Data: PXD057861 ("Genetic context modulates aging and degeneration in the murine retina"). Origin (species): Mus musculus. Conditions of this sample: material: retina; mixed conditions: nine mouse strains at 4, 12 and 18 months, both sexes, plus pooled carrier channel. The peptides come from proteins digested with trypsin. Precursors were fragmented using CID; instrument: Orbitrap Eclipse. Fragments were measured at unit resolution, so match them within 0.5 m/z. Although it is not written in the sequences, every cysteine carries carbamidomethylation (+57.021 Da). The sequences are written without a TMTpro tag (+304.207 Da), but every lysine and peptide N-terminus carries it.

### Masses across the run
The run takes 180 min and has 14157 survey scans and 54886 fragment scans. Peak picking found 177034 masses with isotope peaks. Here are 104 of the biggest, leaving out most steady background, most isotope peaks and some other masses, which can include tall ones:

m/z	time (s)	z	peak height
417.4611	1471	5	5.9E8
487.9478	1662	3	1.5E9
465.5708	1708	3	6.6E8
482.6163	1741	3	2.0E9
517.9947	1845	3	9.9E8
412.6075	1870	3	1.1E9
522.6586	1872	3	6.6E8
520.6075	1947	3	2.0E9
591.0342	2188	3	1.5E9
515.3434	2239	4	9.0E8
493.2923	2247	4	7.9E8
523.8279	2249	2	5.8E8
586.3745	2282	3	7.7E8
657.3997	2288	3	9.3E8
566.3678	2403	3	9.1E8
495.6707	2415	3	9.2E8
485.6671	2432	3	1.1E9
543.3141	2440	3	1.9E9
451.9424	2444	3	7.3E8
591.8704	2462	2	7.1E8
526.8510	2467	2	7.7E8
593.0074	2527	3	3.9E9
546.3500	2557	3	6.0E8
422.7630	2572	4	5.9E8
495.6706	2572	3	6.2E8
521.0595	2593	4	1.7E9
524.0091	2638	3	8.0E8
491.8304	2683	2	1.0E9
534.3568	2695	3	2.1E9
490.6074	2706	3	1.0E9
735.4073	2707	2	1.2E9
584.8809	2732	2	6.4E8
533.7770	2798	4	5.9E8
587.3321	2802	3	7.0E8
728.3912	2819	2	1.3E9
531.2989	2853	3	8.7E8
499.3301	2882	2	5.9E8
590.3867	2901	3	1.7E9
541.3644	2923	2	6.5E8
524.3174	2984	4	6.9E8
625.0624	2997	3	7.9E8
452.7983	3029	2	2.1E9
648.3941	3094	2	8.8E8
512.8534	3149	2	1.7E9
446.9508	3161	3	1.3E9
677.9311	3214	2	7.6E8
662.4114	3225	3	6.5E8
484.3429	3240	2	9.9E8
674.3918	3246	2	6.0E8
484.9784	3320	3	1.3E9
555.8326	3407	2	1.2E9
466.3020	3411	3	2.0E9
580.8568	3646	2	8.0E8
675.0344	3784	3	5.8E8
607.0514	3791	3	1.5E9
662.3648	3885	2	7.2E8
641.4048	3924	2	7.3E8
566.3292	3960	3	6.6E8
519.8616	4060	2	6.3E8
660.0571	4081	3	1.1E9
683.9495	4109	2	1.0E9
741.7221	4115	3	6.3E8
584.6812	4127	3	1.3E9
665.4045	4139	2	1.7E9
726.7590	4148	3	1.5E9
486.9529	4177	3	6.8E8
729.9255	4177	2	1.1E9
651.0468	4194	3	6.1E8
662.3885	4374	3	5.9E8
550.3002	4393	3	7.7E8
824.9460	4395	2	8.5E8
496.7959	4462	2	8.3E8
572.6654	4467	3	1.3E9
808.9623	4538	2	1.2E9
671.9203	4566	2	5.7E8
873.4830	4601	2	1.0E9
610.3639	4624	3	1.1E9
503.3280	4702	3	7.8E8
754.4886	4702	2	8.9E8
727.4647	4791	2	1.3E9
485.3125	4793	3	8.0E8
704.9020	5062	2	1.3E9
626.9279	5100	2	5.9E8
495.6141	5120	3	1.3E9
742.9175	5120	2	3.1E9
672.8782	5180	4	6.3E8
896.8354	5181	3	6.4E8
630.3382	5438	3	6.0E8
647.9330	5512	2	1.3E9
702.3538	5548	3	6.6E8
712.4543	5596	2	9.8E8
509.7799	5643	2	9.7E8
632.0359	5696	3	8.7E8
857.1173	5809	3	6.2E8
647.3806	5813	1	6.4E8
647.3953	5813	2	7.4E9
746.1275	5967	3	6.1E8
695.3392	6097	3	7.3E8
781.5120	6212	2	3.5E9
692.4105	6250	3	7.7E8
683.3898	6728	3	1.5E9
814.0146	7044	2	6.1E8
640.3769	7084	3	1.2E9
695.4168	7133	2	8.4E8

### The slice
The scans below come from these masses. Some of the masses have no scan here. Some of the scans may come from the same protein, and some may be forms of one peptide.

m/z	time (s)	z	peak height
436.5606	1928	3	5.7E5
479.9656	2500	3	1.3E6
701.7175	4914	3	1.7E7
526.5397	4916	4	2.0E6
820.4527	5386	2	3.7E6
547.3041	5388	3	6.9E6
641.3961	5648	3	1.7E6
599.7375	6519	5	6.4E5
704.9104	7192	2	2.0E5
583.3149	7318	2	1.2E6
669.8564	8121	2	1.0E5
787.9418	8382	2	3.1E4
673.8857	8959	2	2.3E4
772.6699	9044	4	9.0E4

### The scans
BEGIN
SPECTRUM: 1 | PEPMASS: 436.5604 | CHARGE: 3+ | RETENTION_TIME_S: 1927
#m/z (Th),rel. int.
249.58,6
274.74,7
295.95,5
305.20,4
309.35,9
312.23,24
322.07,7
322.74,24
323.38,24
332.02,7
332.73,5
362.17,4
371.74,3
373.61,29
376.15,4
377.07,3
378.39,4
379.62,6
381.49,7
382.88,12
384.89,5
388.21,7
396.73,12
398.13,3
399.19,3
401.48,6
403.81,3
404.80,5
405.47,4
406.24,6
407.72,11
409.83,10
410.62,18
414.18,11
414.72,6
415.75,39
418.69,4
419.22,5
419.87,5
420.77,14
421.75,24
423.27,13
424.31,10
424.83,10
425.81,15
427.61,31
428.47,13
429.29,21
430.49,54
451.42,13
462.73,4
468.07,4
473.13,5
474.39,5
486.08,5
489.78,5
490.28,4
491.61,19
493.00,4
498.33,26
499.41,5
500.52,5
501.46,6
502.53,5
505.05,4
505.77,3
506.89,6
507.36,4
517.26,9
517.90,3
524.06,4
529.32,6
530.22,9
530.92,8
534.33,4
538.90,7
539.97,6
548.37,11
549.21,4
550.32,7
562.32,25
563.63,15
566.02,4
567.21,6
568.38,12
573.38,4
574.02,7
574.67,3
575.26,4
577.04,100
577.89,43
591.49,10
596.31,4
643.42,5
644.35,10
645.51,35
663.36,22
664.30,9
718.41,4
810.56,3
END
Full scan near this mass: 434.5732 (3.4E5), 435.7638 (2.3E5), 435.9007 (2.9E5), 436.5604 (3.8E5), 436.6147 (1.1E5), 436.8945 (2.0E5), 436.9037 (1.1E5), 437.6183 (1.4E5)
Interpreted peaks: y2 +HR 312.23, y3 +D 427.61, y4 +A 498.33, y5 +F 645.51, y6++ +T 373.61, b3 +GAE 562.32, b4 +T 663.36, b5 +F 810.56, y5++ or b4-H2O++ 323.38, y4 iso1 499.41, b4 iso1 664.30
Proposed sequence: GAETFADHR
P(correct): 0.95
From: Talin-1 (Tln1, P26039)

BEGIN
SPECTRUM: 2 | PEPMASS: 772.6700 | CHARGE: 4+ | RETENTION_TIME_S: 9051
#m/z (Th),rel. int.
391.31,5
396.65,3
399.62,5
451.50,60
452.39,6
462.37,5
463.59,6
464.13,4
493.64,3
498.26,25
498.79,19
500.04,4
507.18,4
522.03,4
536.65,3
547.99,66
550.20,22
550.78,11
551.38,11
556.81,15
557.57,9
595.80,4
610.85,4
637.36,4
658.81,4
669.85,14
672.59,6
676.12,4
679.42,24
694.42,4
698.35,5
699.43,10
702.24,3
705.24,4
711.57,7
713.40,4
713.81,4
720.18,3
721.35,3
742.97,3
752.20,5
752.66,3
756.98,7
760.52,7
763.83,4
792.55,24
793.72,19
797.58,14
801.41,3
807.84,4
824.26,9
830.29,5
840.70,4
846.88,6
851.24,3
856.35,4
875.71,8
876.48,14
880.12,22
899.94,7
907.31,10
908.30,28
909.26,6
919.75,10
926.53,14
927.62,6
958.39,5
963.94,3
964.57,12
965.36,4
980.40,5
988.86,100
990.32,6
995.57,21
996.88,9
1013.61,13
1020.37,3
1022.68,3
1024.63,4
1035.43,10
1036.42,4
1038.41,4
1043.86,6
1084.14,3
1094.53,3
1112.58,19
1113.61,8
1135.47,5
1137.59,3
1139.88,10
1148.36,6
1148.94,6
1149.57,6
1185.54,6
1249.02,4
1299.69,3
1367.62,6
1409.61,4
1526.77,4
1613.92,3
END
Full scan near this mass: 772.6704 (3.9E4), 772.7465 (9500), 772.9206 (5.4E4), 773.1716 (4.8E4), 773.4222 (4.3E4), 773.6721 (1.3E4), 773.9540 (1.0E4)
Interpreted peaks: y1 +K 451.50, y2 +V 550.20, y3 +E 679.42, y4 +L 792.55, y13++ 851.24, y15++ +CD 988.86, b3 +VFF 698.35, b4 +V 797.58, b5 +E 926.53, b6 +S 1013.61, b7 +V 1112.58, b7++ 556.81, b13++ 907.31, b16++ +IAA 1035.43, b6-H2O 995.57, b7-H2O++ 547.99, b18-H2O++ 1139.88, y14++ or b5-H2O 908.30, y1 iso1 452.39, b5 iso1 927.62, b7 iso1 1113.61
Proposed sequence: VFFVESVCDDPDVIAANILEVK
P(correct): 0.99
From: 6-phosphofructo-2-kinase/fructose-2,6-bisphosphatase 2 (Pfkfb2, P70265)

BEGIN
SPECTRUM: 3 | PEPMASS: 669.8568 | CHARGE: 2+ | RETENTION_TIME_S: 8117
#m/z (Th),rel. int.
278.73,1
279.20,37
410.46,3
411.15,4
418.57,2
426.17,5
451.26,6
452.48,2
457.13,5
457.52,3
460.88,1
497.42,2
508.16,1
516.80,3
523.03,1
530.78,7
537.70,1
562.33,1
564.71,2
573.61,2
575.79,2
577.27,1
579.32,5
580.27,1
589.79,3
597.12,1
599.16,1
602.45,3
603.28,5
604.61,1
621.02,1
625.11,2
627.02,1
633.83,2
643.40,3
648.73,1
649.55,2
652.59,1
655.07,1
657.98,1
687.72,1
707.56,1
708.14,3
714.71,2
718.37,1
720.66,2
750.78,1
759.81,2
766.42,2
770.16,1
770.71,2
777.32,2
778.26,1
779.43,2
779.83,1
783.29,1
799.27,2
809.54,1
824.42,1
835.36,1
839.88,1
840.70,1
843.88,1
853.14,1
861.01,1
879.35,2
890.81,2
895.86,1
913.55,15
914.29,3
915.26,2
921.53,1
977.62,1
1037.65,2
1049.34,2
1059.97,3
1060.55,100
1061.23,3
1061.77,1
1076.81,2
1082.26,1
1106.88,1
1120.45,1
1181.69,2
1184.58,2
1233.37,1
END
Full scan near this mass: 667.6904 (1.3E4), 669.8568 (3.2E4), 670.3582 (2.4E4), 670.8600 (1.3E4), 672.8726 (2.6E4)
Interpreted peaks: y2 +PY 279.20, y3 +F 426.17, b5 913.55, b6 +F 1060.55
Proposed sequence: IYANFFPY
P(correct): 0.95
From: Neuron-specific calcium-binding protein hippocalcin (Hpca, P84075) (or a close relative)

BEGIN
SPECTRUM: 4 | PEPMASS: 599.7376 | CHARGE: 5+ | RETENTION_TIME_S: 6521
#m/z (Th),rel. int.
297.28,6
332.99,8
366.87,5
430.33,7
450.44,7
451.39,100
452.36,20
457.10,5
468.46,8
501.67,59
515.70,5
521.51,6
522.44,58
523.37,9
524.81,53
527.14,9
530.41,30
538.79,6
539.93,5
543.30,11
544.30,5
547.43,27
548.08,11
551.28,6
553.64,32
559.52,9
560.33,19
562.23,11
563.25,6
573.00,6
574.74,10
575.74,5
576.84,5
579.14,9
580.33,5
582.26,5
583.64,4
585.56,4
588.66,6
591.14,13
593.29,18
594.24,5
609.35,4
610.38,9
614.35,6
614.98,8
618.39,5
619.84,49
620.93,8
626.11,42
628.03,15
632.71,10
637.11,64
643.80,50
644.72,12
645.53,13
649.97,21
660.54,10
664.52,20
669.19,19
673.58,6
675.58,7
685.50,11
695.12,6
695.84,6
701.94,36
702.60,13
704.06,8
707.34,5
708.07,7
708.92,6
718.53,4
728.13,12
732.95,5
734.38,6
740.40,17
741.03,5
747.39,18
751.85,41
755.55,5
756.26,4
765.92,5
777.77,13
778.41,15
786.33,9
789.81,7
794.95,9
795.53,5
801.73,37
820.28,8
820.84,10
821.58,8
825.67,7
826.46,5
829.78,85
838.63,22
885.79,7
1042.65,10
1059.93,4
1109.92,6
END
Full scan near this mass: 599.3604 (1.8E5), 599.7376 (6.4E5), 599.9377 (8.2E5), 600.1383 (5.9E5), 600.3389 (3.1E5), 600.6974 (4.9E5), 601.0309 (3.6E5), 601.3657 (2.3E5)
Interpreted peaks: y1 +K 451.39, y2 +A 522.44, y3 +A 593.29, y4 +A 664.52, y4++ 332.99, y5 +I 777.77, y8++ +GDV 524.81, y11++ +ISA 660.54, y12++ +S 704.06, y13++ +S 747.39, b2 +TH 543.30, b9++ 701.94, b10++ +V 751.85, b11++ +S 794.95, b12++ +S 838.63, b3-H2O 685.50, y1 iso1 452.36, y2 iso1 523.37, b2 iso1 544.30, y3 iso1 594.24
Proposed sequence: THCPIYLVNVSSISAGDVIAAAK
P(correct): 0.99
From: Dihydropyrimidinase-related protein 5 (Dpysl5, Q9EQF6)

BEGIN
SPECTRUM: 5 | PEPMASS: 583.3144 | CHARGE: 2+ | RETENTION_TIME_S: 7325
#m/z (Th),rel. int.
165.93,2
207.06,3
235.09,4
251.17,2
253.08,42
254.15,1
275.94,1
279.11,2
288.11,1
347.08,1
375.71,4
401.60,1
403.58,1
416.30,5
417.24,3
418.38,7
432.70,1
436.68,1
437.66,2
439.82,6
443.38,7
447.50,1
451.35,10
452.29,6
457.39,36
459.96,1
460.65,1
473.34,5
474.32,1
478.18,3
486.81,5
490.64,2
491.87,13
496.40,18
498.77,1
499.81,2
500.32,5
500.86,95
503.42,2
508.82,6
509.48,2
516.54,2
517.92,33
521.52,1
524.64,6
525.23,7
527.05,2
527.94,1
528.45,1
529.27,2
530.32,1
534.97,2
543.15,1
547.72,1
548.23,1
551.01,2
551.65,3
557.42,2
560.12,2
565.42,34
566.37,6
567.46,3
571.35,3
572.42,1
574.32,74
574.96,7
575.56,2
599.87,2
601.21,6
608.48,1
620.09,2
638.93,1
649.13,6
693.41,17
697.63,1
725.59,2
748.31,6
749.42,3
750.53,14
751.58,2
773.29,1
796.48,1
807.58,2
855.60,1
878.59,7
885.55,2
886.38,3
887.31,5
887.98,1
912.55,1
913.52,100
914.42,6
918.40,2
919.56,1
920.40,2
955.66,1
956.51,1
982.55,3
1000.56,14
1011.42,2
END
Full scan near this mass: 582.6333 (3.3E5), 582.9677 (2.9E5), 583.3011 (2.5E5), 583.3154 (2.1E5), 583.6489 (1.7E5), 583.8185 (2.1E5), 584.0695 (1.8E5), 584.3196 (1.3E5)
Interpreted peaks: y2 +SF 253.08, y3 +Y 416.30, y4 +G 473.34, y5 +Q 601.21, y6 +F 748.31, b1 +L 418.38, b2 +F 565.42, b3 +Q 693.41, b4 +G 750.53, b5 +Y 913.52, b6 +S 1000.56, y2-H2O 235.09, b6-H2O 982.55, p-H2O++ 574.32, y4 iso1 474.32, b2 iso1 566.37, y6 iso1 749.42, b4 iso1 751.58, b5 iso1 914.42
Proposed sequence: LFQGYSF
P(correct): 0.50
Not ruled out: IFQGYSF, probability 0.50
From: Ribosomal protein S6 kinase alpha-5 (Rps6ka5, Q8C050) (or a close relative)

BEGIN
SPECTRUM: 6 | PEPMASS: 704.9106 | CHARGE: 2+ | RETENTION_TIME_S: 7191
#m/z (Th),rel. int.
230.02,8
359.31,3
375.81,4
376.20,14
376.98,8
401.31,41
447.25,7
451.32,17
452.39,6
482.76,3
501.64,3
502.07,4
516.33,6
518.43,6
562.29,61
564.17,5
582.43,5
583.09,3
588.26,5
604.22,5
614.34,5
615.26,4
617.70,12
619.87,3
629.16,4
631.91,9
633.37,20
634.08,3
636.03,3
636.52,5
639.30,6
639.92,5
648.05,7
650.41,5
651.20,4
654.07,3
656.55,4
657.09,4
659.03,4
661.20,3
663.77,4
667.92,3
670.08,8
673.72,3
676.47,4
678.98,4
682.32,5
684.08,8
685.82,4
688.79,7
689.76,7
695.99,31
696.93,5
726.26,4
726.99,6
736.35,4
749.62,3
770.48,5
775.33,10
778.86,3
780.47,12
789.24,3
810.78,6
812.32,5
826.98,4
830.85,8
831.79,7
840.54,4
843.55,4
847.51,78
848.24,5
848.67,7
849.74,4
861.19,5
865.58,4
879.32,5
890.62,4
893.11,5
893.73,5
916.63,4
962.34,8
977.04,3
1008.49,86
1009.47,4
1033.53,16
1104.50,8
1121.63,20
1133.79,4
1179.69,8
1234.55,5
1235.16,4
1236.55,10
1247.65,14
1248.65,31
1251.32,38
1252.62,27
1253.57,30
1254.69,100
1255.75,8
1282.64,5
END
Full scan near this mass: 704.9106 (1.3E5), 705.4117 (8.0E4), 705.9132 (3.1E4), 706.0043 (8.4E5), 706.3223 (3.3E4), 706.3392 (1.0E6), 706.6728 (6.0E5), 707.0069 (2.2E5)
Interpreted peaks: y3 +LIR 401.31, y4 +D 516.33, y7 +AFL 847.51, y8 +D 962.34, y9 +A 1033.53, b1 +A 376.20, b2 +A 447.25, b3 +D 562.29, b4 +A 633.37, b5 +F 780.47, b7 +LD 1008.49, b8 +L 1121.63, p-H2O++ 695.99, b7 iso1 1009.47
Proposed sequence: AADAFLDLIR
P(correct): 0.99
From: Excitatory amino acid transporter 1 (Slc1a3, P56564)

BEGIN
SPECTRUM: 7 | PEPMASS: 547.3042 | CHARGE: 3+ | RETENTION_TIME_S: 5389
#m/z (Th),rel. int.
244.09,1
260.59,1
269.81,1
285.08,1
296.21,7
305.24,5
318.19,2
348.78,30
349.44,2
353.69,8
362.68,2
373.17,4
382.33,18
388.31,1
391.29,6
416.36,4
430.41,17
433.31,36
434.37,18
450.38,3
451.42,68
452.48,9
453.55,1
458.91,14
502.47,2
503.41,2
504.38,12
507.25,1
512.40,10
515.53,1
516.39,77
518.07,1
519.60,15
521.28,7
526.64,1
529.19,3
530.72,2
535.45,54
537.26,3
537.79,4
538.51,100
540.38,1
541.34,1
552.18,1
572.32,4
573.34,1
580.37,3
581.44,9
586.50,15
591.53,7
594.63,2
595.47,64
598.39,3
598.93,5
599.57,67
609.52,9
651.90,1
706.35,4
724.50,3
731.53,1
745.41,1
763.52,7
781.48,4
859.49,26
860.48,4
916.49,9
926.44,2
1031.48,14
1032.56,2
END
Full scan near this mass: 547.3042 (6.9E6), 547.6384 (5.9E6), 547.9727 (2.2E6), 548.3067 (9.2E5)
Interpreted peaks: y1 +K 451.42, y2 +S 538.51, y3 +A 609.52, y4 +D 724.50, y4++ 362.68, y5 +G 781.48, y5++ 391.29, b2 +FF 599.57, b3++ +P 348.78, b4 +Y 859.49, b4++ 430.41, b5 +G 916.49, b5++ 458.91, b6 +D 1031.48, b6++ 516.39, y1-H2O 433.31, y3-H2O 591.53, y5-H2O 763.52, y5-H2O++ 382.33, y7-H2O++ 512.40, b2-H2O 581.44, b4 iso1 860.48, b6 iso1 1032.56
Proposed sequence: FFPYGDASK
P(correct): 0.99
From: Neuron-specific calcium-binding protein hippocalcin (Hpca, P84075) (or a close relative)

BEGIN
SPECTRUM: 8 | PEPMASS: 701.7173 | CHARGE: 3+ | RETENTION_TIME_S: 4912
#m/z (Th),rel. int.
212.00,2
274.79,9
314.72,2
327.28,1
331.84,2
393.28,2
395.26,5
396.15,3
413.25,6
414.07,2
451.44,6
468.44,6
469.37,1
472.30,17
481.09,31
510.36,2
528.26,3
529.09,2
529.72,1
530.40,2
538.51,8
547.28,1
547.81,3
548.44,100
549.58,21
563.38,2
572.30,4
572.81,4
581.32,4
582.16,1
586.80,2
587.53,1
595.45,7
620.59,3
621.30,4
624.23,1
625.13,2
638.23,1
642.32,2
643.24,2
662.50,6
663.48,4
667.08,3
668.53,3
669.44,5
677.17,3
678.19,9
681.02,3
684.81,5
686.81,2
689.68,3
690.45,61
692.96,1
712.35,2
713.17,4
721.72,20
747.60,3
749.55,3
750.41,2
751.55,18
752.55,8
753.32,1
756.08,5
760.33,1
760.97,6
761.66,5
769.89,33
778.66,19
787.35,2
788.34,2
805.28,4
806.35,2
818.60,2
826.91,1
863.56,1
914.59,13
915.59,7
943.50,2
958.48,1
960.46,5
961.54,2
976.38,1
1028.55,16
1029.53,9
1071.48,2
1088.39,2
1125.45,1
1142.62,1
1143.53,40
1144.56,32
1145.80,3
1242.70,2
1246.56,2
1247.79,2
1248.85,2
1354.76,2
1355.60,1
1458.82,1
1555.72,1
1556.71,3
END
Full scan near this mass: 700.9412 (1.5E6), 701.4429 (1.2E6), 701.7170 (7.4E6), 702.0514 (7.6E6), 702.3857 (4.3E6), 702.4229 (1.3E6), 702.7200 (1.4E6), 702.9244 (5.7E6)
Interpreted peaks: y1 +K 451.44, y2 +P 548.44, y2++ 274.79, y3 +N 662.50, y4 +S 749.55, y6 +PN 960.46, y6++ 481.09, y7++ +D 538.51, y8++ +N 595.45, y9++ +Y 677.17, b1 +Y 468.44, b2 +L 581.32, b4 +GL 751.55, b5 +Y 914.59, b6 +N 1028.55, b7 +D 1143.53, b7++ 572.30, b9 +PN 1354.76, b9++ 678.19, b10++ +S 721.72, b11++ +N 778.66, b1 iso1 469.37, y2 iso1 549.58, b2 iso1 582.16, b4 iso1 752.55, b5 iso1 915.59, y6 iso1 961.54, b6 iso1 1029.53, b7 iso1 1144.56, b9 iso1 1355.60
Proposed sequence: YLGLYNDPNSNPK
P(correct): 0.99
From: Electrogenic aspartate/glutamate antiporter SLC25A12, mitochondrial (Slc25a12, Q8BH59)

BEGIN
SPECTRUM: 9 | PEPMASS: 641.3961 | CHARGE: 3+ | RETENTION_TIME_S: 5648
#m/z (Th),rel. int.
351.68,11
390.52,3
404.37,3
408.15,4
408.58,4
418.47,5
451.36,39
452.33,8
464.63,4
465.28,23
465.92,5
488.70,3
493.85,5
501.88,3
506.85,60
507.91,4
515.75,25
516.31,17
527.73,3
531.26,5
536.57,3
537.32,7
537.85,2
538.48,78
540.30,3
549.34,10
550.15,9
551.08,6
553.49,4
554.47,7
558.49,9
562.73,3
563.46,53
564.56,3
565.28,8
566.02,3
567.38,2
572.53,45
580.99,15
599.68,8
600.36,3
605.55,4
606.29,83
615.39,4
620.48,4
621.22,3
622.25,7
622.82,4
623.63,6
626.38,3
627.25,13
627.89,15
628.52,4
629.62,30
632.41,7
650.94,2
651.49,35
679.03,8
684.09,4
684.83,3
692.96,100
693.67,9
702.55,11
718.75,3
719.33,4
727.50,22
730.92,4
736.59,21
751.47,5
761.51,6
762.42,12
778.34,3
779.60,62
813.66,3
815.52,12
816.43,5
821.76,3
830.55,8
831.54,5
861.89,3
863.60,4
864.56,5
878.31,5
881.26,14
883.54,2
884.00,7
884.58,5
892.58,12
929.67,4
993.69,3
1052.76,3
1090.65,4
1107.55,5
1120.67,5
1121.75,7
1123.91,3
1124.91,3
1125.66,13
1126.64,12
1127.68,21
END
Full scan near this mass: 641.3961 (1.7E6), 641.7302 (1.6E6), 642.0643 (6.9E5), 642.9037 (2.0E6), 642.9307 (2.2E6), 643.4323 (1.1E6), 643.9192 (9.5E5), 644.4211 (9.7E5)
Interpreted peaks: y1 +K 451.36, y2 +S 538.48, y3 +L 651.49, y4 +Q 779.60, y5 +L 892.58, y6 +T 993.69, b2 +FL 565.28, b3 +H 702.55, b3++ 351.68, b4 +L 815.52, b5 +N 929.67, b5++ 465.28, b6++ +T 515.75, b7++ +L 572.53, b9++ +QL 692.96, b10++ +S 736.59, y4-H2O 761.51, y4-NH3 762.42, b6-H2O++ 506.85, b7-H2O++ 563.46, b4 iso1 816.43
Proposed sequence: FLHLNTLQLSK
P(correct): 0.99
From: Phosphatidylinositol glycan anchor biosynthesis, class G (Pigg, D3Z3Y1)

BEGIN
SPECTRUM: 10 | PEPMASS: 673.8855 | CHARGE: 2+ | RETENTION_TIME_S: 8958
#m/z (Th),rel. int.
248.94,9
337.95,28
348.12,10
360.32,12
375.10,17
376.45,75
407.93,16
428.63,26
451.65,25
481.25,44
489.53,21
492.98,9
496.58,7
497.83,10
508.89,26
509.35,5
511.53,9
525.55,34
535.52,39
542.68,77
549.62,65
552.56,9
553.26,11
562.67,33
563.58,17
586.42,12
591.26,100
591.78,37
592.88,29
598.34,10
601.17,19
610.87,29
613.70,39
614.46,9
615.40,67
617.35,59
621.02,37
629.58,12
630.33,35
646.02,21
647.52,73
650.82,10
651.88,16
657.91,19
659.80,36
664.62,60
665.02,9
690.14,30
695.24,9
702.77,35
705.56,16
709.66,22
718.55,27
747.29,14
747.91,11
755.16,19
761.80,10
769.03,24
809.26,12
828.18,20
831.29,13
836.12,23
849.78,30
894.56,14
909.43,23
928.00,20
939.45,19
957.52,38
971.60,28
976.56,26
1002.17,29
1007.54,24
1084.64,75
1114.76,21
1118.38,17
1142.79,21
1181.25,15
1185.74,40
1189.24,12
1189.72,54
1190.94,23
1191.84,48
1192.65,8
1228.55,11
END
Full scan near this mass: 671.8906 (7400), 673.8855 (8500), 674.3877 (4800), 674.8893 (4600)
Interpreted peaks: no assignments
Proposed sequence: unidentified

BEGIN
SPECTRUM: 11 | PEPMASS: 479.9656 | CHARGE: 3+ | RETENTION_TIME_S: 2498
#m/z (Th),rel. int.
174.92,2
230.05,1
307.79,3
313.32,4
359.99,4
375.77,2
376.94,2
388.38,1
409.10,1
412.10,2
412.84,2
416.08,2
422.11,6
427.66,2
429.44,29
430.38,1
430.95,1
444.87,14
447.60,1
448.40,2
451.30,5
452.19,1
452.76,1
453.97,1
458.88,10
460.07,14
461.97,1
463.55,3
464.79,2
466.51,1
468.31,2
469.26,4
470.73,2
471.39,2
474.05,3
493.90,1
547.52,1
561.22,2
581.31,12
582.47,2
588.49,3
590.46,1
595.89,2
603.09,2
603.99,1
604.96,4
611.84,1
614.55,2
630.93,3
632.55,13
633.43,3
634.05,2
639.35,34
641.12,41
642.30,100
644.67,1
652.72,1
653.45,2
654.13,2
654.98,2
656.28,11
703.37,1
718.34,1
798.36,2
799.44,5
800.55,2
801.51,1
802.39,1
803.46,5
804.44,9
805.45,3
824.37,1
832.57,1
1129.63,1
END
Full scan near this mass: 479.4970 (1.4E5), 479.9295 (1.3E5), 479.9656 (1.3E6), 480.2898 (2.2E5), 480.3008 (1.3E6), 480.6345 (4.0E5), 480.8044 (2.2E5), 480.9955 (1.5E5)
Interpreted peaks: no assignments
Proposed sequence: unidentified

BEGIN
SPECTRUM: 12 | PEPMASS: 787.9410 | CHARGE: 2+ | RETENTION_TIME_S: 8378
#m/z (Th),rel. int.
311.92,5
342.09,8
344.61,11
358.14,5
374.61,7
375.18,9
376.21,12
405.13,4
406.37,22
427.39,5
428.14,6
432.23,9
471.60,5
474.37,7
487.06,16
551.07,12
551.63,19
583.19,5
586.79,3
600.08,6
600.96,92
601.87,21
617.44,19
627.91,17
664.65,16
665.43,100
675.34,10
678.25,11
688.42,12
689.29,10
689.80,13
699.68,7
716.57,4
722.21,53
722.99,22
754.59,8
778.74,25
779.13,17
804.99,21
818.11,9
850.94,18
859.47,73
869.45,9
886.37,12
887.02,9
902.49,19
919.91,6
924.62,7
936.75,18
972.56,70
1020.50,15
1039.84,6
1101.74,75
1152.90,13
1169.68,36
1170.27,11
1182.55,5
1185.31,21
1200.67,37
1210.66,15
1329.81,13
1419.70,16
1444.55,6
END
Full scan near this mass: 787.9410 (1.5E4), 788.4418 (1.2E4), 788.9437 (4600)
Interpreted peaks: y3 +ENL 375.18, y4 +V 474.37, y6 +IE 716.57, y8 +GI 886.37, y10 +PW 1169.68, b1 +T 406.37, b5 859.47, b6 +I 972.56, b7 +E 1101.74, b8 +V 1200.67, b9 +E 1329.81, y3-NH3 358.14, y8-NH3 869.45, p-H2O++ 779.13
Proposed sequence: TPWGIIEVENL
P(correct): 0.99
From: Neuronal-specific septin-3 (Septin3, Q9Z1S5)

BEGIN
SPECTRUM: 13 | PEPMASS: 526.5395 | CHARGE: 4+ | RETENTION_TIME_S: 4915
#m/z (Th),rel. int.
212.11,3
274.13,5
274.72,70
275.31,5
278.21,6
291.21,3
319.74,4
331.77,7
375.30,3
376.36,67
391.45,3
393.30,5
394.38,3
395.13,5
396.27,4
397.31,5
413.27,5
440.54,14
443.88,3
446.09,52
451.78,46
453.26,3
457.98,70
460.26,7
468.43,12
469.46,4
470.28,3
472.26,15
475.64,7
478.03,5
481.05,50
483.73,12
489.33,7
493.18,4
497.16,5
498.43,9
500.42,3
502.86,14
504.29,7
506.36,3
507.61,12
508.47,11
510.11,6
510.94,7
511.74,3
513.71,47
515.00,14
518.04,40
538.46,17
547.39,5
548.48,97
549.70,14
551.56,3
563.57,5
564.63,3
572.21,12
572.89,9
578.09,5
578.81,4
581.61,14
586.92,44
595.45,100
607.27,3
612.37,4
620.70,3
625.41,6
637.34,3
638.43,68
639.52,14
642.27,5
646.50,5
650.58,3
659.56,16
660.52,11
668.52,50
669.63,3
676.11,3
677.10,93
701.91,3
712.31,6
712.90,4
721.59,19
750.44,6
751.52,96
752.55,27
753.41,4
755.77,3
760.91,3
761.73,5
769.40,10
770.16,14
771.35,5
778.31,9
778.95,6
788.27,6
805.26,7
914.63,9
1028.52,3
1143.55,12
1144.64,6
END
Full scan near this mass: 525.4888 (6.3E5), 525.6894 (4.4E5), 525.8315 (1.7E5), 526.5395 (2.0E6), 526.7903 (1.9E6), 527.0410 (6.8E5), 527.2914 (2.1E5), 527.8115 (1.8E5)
The same neutral mass as scan 8, in a different charge state and at about the same time. The peaks in common include scan 8's b10++, b11++, y2, y2++, y6++, y7++, y8++ and y9++.
Interpreted peaks: y2 +PK 548.48, y2++ 274.72, y6++ 481.05, y7++ +D 538.46, y8++ +N 595.45, y9++ +Y 677.10, b1 +Y 468.43, b3 +LG 638.43, b4 +L 751.52, b4++ 376.36, b5 +Y 914.63, b5++ 457.98, b6++ +N 515.00, b7 +D 1143.55, b7++ 572.21, b10++ +PNS 721.59, b11++ +N 778.31, b11-H2O++ 769.40, b1 iso1 469.46, b3 iso1 639.52, b4 iso1 752.55, b7 iso1 1144.64
Proposed sequence: YLGLYNDPNSNPK
P(correct): 0.99
From: Electrogenic aspartate/glutamate antiporter SLC25A12, mitochondrial (Slc25a12, Q8BH59)

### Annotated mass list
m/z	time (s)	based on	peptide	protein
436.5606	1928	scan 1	GAETFADHR	Tln1
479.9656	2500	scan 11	unassigned	-
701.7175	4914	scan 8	YLGLYNDPNSNPK	Slc25a12
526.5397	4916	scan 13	YLGLYNDPNSNPK	Slc25a12
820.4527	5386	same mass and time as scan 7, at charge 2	FFPYGDASK	Hpca (or a close relative)
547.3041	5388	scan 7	FFPYGDASK	Hpca (or a close relative)
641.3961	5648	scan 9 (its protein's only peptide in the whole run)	FLHLNTLQLSK	Pigg (rests on one peptide)
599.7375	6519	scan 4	THCPIYLVNVSSISAGDVIAAAK	Dpysl5
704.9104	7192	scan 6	AADAFLDLIR	Slc1a3
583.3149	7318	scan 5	LFQGYSF (I or L uncertain)	Rps6ka5 (or a close relative)
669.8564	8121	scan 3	IYANFFPY	Hpca (or a close relative)
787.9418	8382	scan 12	TPWGIIEVENL	Septin3
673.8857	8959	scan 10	unassigned	-
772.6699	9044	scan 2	VFFVESVCDDPDVIAANILEVK	Pfkfb2

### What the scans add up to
- Scans 3 and 7: 2 peptides of Neuron-specific calcium-binding protein hippocalcin (Hpca, P84075). These scans cover residues 51-63 of its 193 residues. Each could also come from a close relative.